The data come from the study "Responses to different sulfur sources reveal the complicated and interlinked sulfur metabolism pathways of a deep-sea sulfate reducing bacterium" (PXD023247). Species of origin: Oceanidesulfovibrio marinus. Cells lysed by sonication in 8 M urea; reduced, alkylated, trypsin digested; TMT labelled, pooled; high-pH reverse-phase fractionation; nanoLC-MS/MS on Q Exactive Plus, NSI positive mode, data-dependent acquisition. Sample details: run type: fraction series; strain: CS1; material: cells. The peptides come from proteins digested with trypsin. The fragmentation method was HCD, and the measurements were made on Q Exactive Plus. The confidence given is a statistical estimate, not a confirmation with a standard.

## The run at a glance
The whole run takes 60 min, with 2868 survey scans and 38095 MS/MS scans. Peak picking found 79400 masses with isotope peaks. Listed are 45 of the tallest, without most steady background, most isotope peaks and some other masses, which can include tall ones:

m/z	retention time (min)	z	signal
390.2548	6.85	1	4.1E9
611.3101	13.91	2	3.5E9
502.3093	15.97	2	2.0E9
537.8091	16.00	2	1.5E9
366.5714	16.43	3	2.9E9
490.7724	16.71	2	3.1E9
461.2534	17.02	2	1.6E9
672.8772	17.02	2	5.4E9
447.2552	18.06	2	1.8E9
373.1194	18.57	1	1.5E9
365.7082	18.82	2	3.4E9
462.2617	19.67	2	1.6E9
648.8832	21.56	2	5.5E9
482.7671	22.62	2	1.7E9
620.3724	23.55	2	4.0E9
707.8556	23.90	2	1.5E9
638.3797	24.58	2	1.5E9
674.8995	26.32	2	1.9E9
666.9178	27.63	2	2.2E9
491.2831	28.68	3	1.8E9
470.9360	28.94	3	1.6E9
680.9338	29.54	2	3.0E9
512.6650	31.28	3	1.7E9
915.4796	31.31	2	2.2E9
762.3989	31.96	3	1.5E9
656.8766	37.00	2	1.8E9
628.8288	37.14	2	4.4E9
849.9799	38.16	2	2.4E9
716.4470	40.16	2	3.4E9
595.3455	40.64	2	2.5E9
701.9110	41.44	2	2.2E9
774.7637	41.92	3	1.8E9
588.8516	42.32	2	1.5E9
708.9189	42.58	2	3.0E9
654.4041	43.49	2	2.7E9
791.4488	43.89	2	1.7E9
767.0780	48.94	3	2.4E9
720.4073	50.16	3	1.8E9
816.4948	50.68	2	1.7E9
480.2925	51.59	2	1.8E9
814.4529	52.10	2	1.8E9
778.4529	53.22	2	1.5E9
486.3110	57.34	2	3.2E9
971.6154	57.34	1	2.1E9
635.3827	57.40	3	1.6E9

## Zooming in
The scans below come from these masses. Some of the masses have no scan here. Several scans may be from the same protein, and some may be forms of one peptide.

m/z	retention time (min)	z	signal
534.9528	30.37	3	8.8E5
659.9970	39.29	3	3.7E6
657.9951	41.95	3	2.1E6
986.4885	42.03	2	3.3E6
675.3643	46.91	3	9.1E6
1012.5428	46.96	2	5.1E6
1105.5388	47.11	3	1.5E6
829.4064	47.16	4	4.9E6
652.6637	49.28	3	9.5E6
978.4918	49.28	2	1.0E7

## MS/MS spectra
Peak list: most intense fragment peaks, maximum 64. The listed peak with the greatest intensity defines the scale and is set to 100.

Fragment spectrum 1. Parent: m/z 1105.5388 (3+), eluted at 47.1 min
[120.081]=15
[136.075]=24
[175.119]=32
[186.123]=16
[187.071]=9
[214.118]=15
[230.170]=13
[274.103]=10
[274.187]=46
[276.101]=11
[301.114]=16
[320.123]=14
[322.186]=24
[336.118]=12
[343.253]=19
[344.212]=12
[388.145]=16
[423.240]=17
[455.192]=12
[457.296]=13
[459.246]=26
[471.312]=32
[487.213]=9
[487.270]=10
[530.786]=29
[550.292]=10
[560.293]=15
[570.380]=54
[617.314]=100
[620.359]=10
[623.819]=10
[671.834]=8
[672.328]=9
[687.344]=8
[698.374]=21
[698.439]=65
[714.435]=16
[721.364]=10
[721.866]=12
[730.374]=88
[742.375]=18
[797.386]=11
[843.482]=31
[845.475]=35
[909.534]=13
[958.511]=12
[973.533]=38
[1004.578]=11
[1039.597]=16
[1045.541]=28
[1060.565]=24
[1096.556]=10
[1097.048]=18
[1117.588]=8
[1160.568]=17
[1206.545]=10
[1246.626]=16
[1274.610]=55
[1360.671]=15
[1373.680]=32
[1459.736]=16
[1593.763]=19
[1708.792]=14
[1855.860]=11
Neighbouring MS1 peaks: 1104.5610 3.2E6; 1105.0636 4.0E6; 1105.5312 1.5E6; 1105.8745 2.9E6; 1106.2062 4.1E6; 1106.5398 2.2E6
Peptide: [TMT6plex]-LQVQM[Oxidation]QSGENVFDGYVNDSDLIGTHFR
How sure: confident, 99%
Source protein: Carbohydrate ABC transporter substrate-binding protein (DQK91_16830, A0A6P1ZCR0)
Labelled peaks: 617.314 y5, 698.439 b4, 1274.610 y11, 570.380 b3, 973.533 b6, 845.475 b5, 175.119 y1, 471.312 b2, 1373.680 y12, 843.482 y7, 1045.541 y9, 459.246 y3, 322.186 y2, 136.075 immonium Y, 1060.565 b7, 343.253 b1, 1593.763 y14, 1160.568 y10, 186.123 internal NV-CO, 388.145 internal SGEN, 301.114 internal GEN, 1459.736 b11, 1246.626 b9, 560.293 y4, 120.081 immonium F, 214.118 internal NV, 1360.671 b10, 320.123 internal FDG, 1708.792 y15, 230.170 tag ion, 909.534 b6-CH4SO, 958.511 y8, 336.118 internal DGY, 1855.860 y16, 276.101 internal QM[Oxidation], 797.386 y14²⁺, 274.103 internal SGE, 187.071 internal GE, 1117.588 b8, 687.344 y12²⁺

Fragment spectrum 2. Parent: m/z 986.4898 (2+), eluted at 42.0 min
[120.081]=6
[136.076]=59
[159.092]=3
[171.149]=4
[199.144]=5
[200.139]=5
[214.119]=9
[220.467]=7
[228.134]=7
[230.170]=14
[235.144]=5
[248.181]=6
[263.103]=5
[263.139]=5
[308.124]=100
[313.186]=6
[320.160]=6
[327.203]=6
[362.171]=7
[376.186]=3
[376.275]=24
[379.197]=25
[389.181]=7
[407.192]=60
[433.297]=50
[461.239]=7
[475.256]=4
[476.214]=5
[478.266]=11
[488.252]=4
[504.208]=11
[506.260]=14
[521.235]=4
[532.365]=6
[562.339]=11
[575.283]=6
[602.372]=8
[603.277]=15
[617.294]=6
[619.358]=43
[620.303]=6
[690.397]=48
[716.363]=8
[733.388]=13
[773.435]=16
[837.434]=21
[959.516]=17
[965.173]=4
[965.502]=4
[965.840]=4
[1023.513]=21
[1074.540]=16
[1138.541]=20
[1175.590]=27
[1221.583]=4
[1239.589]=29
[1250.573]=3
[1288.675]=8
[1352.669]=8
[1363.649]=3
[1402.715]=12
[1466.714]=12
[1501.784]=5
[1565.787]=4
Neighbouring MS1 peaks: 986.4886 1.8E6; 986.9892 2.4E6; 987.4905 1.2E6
Peptide: SGYVVNLTDWM[Oxidation]AGEGK[TMT6plex]
How sure: confident, 99%
Source protein: Carbohydrate ABC transporter substrate-binding protein (DQK91_16830, A0A6P1ZCR0)
Labelled peaks: 308.124 b3, 407.192 b4, 136.076 immonium Y, 433.297 y2, 690.397 y5, 619.358 y4, 1239.589 y9, 1175.590 y9-CH4SO, 379.197 a4, 376.275 y1, 1023.513 y7, 837.434 y6, 1138.541 y8, 959.516 y7-CH4SO, 773.435 y6-CH4SO, 1074.540 y8-CH4SO, 603.277 b6-NH3, 506.260 b5, 230.170 tag ion, 733.388 b7, 1402.715 y11-CH4SO, 1466.714 y11, 562.339 y3, 478.266 a5, 214.119 internal VN, 716.363 b7-NH3, 1288.675 y10-CH4SO, 1352.669 y10, 389.181 b4-H2O, 228.134 internal NL, 313.186 internal VVN, 320.160 internal GYV, 327.203 internal VNL, 620.303 b6, 199.144 internal VV, 1501.784 y12-CH4SO, 235.144 internal YV-CO, 200.139 internal NL-CO, 263.139 internal YV, 488.252 b5-H2O, 1565.787 y12, 171.149 internal VV-CO, 1221.583 y9-H2O, 159.092 immonium W

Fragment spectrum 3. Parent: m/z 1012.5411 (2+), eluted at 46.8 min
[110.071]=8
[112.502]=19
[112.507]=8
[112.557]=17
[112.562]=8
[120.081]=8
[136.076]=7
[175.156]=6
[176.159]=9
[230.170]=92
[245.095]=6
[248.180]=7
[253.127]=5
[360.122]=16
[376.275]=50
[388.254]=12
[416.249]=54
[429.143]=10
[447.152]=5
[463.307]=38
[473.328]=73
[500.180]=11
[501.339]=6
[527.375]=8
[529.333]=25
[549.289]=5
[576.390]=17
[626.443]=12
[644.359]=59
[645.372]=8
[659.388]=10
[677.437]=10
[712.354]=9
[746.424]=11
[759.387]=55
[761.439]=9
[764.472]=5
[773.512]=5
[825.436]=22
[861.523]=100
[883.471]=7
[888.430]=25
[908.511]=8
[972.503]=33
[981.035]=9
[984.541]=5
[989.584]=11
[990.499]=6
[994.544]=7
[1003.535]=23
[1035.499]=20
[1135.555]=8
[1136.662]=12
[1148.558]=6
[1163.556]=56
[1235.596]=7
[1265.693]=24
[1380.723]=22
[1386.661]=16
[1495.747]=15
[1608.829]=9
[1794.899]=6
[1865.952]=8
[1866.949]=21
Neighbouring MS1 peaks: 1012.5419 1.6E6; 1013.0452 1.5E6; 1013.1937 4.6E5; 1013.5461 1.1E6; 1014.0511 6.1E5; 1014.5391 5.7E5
Peptide: [TMT6plex]-WIDDEFQPSTLSK[TMT6plex]
How sure: confident, 99%
Source protein: Carbohydrate ABC transporter substrate-binding protein (DQK91_16830, A0A6P1ZCR0)
Labelled peaks: 861.523 y6, 230.170 tag ion, 644.359 b3, 1163.556 b7, 759.387 b4, 416.249 b1, 376.275 y1, 463.307 y2, 529.333 b2, 888.430 b5, 1265.693 y9, 1003.535 p-H2O²⁺, 1380.723 y10, 1035.499 b6, 576.390 y3, 1495.747 y11, 388.254 a1, 989.584 y7, 677.437 y4, 1608.829 y12, 120.081 immonium F, 1135.555 a7, 501.339 a2, 764.472 y5

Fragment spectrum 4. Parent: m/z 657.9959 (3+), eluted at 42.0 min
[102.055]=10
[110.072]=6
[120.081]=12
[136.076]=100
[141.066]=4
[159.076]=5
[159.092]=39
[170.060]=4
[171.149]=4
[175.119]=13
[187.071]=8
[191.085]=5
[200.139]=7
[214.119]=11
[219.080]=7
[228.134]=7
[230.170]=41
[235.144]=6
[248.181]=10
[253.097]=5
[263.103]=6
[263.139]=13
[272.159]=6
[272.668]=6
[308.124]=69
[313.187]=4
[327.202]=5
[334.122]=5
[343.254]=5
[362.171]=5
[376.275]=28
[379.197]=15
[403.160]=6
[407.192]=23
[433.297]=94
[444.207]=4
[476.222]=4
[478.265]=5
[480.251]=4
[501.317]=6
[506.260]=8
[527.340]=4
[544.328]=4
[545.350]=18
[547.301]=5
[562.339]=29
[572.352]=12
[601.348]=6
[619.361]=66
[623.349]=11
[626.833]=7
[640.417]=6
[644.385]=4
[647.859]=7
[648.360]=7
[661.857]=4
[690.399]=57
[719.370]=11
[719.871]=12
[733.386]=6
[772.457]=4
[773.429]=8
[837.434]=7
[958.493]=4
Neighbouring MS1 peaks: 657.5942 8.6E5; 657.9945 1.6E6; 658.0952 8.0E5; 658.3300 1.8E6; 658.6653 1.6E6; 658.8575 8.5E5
Same neutral mass as scan 2, in a different charge state and at about the same time. Shared peaks include scan 2's b5, b7, y1, y2, y3, y4, y5 and y6.
Peptide: SGYVVNLTDWM[Oxidation]AGEGK[TMT6plex]
How sure: probable, 95%
Source protein: Carbohydrate ABC transporter substrate-binding protein (DQK91_16830, A0A6P1ZCR0)
Labelled peaks: 136.076 immonium Y, 433.297 y2, 308.124 b3, 619.361 y4, 690.399 y5, 230.170 tag ion, 159.092 immonium W, 562.339 y3, 376.275 y1, 407.192 b4, 379.197 a4, 263.139 internal YV, 214.119 internal VN, 102.055 immonium E, 506.260 b5, 187.071 internal GE, 228.134 internal NL, 837.434 y6, 200.139 internal NL-CO, 219.080 internal M[Oxidation]A, 235.144 internal YV-CO, 733.386 b7, 601.348 y4-H2O, 272.668 y3-H2O²⁺, 403.160 internal TDW, 334.122 internal WM[Oxidation], 159.076 internal GE-CO, 191.085 internal M[Oxidation]A-CO, 327.202 internal VNL, 478.265 a5, 313.187 internal VVN, 544.328 y3-H2O, 444.207 internal NLTD

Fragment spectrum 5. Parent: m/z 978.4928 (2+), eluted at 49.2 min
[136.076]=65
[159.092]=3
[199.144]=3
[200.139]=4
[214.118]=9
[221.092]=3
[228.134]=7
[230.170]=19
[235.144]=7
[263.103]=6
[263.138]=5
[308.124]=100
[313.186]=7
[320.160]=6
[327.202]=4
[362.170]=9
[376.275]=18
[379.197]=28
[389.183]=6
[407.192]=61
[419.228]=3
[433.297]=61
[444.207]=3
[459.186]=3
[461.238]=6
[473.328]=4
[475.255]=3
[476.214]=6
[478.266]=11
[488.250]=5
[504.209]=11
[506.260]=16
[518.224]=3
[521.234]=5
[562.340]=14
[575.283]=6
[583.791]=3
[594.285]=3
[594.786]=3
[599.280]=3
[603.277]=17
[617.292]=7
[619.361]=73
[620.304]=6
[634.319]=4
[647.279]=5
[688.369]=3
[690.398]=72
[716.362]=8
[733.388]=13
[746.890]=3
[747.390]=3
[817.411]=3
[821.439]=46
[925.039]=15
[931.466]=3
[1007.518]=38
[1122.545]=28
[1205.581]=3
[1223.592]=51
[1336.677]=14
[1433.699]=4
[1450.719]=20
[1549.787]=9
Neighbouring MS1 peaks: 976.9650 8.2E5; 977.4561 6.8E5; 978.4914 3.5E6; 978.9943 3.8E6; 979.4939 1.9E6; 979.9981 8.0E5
Against scan 2, the neutral mass is about 15.99 Da lighter. Shared peaks include scan 2's b5, b6, b7, y1, y2, y3, y4 and y5. Shifted by that mass: scan 2's y6 to 821.439, y7 to 1007.518, y8 to 1122.545, y9 to 1223.592, y10 to 1336.677.
Peptide: SGYVVNLTDWMAGEGK[TMT6plex]
How sure: confident, 99%
Source protein: Carbohydrate ABC transporter substrate-binding protein (DQK91_16830, A0A6P1ZCR0)
Labelled peaks: 308.124 b3, 619.361 y4, 690.398 y5, 136.076 immonium Y, 433.297 y2, 407.192 b4, 1223.592 y9, 821.439 y6, 1007.518 y7, 1122.545 y8, 379.197 a4, 1450.719 y11, 230.170 tag ion, 376.275 y1, 603.277 b6-NH3, 506.260 b5, 562.340 y3, 1336.677 y10, 733.388 b7, 478.266 a5, 214.118 internal VN, 1549.787 y12, 716.362 b7-NH3, 228.134 internal NL, 313.186 internal VVN, 235.144 internal YV-CO, 389.183 b4-H2O, 320.160 internal GYV, 620.304 b6, 488.250 b5-H2O, 263.138 internal YV, 327.202 internal VNL, 200.139 internal NL-CO, 1433.699 y11-NH3, 159.092 immonium W, 199.144 internal VV, 444.207 internal NLTD, 817.411 b8-NH3, 419.228 internal GYVV, 1205.581 y9-H2O, 221.092 internal GY

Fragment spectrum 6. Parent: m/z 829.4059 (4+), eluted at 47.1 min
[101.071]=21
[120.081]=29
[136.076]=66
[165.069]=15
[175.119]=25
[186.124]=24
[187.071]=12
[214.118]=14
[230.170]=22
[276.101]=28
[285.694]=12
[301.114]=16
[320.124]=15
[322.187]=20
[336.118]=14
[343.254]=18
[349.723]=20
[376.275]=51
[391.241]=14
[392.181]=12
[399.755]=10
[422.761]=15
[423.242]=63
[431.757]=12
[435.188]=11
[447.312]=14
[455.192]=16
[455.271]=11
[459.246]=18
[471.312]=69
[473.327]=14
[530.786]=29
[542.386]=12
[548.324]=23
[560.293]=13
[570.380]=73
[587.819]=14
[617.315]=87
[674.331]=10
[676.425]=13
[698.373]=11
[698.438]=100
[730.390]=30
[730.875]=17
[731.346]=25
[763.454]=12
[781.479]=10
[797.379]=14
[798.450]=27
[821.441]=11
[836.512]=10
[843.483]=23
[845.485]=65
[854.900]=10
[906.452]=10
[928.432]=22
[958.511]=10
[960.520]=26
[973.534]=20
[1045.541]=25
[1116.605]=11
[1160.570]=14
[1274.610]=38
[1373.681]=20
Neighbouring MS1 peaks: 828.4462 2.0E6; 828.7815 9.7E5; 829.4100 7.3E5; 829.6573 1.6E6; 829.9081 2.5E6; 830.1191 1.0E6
Same neutral mass as scan 1, in a different charge state and at about the same time. Recurring here: scan 1's y5, y7, y8, y9, y10, y11, y12 and y14²⁺.
Peptide: [TMT6plex]-LQVQM[Oxidation]QSGENVFDGYVNDSDLIGTHFR
How sure: confident, 99%
Source protein: Carbohydrate ABC transporter substrate-binding protein (DQK91_16830, A0A6P1ZCR0)
Labelled peaks: 698.438 b4, 617.315 y5, 570.380 b3, 471.312 b2, 136.076 immonium Y, 1274.610 y11, 120.081 immonium F, 276.101 internal QM[Oxidation], 1045.541 y9, 175.119 y1, 186.124 internal NV-CO, 843.483 y7, 230.170 tag ion, 928.432 y16²⁺, 101.071 immonium Q, 322.187 y2, 1373.681 y12, 973.534 b6, 459.246 y3, 343.254 b1, 301.114 internal GEN, 320.124 internal FDG, 214.118 internal NV, 797.379 y14²⁺, 336.118 internal DGY, 1160.570 y10, 560.293 y4, 187.071 internal GE, 542.386 a3, 435.188 internal DGYV, 781.479 b5-CH4SO, 854.900 y15²⁺, 958.511 y8

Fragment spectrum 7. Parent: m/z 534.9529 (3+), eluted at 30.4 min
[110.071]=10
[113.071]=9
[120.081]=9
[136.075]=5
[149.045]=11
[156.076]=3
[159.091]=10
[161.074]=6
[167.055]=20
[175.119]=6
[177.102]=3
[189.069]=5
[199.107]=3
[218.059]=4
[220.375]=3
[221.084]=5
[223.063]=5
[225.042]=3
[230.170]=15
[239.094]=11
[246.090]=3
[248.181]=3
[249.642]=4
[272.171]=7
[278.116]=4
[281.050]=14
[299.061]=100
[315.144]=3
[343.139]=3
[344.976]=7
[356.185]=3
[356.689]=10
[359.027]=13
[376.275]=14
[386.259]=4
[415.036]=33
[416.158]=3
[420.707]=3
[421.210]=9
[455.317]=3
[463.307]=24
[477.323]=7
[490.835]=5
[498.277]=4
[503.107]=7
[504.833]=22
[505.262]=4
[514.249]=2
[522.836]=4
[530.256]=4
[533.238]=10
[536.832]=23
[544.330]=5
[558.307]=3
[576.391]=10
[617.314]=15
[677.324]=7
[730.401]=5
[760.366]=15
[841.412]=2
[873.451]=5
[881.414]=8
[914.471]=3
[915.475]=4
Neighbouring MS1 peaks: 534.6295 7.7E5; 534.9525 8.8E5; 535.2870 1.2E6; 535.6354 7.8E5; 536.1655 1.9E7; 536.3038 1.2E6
Peptide: [TMT6plex]-VNDSDLIGTHFR
How sure: likely, 65%
Source protein: Carbohydrate ABC transporter substrate-binding protein (DQK91_16830, A0A6P1ZCR0), if the peptide is right
Labelled peaks: 230.170 tag ion, 760.366 b5, 617.314 y5, 110.071 immonium H, 120.081 immonium F, 175.119 y1, 873.451 b6, 730.401 y6, 558.307 b3

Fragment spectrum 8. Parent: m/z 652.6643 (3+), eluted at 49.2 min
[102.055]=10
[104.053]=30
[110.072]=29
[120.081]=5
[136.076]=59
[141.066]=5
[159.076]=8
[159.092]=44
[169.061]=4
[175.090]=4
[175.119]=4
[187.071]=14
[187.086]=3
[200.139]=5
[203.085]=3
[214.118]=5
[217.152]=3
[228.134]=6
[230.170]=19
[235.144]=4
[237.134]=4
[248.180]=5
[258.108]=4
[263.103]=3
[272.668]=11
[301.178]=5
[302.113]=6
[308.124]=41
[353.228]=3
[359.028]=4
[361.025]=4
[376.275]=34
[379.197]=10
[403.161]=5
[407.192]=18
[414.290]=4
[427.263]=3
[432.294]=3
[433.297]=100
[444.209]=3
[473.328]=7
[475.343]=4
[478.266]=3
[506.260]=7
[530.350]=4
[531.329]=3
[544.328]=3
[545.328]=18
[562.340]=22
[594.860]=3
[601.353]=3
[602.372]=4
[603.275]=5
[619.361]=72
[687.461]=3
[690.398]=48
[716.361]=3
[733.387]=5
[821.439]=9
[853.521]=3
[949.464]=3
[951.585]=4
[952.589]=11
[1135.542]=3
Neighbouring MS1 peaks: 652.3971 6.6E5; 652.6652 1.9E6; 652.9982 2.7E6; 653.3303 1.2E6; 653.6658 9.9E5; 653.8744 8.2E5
Same neutral mass as scan 5, in a different charge state and at about the same time. Recurring here: that scan's b5, b7, y1, y2, y3, y4, y5 and y6.
Peptide: SGYVVNLTDWMAGEGK[TMT6plex]
How sure: confident, 99%
Source protein: Carbohydrate ABC transporter substrate-binding protein (DQK91_16830, A0A6P1ZCR0)
Labelled peaks: 433.297 y2, 619.361 y4, 136.076 immonium Y, 690.398 y5, 159.092 immonium W, 308.124 b3, 376.275 y1, 104.053 immonium M, 562.340 y3, 230.170 tag ion, 407.192 b4, 187.071 internal GE, 272.668 y3-H2O²⁺, 379.197 a4, 102.055 immonium E, 821.439 y6, 159.076 internal GE-CO, 506.260 b5, 228.134 internal NL, 302.113 internal DW, 403.161 internal TDW, 733.387 b7, 214.118 internal VN, 301.178 y4-H2O²⁺, 603.275 b6-NH3, 200.139 internal NL-CO, 258.108 internal AGE, 175.090 internal MA-CO, 169.061 internal GE-H2O, 444.209 internal NLTD, 217.152 y2²⁺, 716.361 b7-NH3, 203.085 internal MA, 544.328 y3-H2O, 949.464 b9, 478.266 a5, 1135.542 b10, 601.353 y4-H2O

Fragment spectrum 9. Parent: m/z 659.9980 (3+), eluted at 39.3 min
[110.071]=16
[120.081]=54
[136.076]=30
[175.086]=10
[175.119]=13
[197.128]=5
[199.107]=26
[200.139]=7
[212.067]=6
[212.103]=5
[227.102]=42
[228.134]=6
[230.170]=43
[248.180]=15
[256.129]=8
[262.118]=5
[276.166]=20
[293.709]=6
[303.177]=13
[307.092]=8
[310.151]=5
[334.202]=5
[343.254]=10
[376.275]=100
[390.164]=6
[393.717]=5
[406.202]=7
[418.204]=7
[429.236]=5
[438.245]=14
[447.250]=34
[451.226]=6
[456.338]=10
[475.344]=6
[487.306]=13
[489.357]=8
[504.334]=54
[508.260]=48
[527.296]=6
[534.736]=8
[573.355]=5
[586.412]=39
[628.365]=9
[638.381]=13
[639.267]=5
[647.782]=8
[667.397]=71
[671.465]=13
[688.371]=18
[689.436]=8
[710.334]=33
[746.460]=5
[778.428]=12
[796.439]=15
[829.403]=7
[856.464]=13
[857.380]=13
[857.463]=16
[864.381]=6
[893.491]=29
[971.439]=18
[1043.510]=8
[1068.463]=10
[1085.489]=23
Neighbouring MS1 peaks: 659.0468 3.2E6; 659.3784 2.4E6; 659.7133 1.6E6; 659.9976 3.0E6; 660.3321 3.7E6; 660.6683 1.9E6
Peptide: [TMT6plex]-YDW[Oxidation]FNNPEYQK[TMT6plex]
How sure: probable, 90%
Source protein: Carbohydrate ABC transporter substrate-binding protein (DQK91_16830, A0A6P1ZCR0)
Labelled peaks: 376.275 y1, 667.397 y3, 120.081 immonium F, 504.334 y2, 508.260 b2, 230.170 tag ion, 227.102 internal PE, 447.250 y5²⁺, 710.334 b3, 136.076 immonium Y, 893.491 y5, 199.107 internal PE-CO, 1085.489 b6, 971.439 b5, 796.439 y4, 438.245 y5-H2O²⁺, 487.306 y2-NH3, 778.428 y4-H2O, 1068.463 b6-NH3, 390.164 internal PEY, 262.118 internal FN, 212.103 internal NP, 334.202 y3²⁺

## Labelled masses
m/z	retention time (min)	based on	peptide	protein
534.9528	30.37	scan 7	[TMT6plex]-VNDSDLIGTHFR (uncertain)	Carbohydrate ABC transporter substrate-binding protein (A0A6P1ZCR0), if the peptide is right
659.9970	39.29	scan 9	[TMT6plex]-YDW[Oxidation]FNNPEYQK[TMT6plex]	Carbohydrate ABC transporter substrate-binding protein (A0A6P1ZCR0)
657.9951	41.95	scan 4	SGYVVNLTDWM[Oxidation]AGEGK[TMT6plex]	Carbohydrate ABC transporter substrate-binding protein (A0A6P1ZCR0)
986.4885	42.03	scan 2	SGYVVNLTDWM[Oxidation]AGEGK[TMT6plex]	Carbohydrate ABC transporter substrate-binding protein (A0A6P1ZCR0)
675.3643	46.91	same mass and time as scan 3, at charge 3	[TMT6plex]-WIDDEFQPSTLSK[TMT6plex]	Carbohydrate ABC transporter substrate-binding protein (A0A6P1ZCR0)
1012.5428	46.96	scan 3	[TMT6plex]-WIDDEFQPSTLSK[TMT6plex]	Carbohydrate ABC transporter substrate-binding protein (A0A6P1ZCR0)
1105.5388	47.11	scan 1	[TMT6plex]-LQVQM[Oxidation]QSGENVFDGYVNDSDLIGTHFR	Carbohydrate ABC transporter substrate-binding protein (A0A6P1ZCR0)
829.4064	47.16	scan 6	[TMT6plex]-LQVQM[Oxidation]QSGENVFDGYVNDSDLIGTHFR	Carbohydrate ABC transporter substrate-binding protein (A0A6P1ZCR0)
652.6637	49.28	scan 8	SGYVVNLTDWMAGEGK[TMT6plex]	Carbohydrate ABC transporter substrate-binding protein (A0A6P1ZCR0)
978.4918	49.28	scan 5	SGYVVNLTDWMAGEGK[TMT6plex]	Carbohydrate ABC transporter substrate-binding protein (A0A6P1ZCR0)

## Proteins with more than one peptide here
- Scans 1, 2, 3, 4, 5, 6, 8 and 9: 4 peptides of Carbohydrate ABC transporter substrate-binding protein (DQK91_16830, A0A6P1ZCR0). These scans cover residues 38-50, 115-157 and 198-208 of its 580 residues. Scan 7 may belong here too.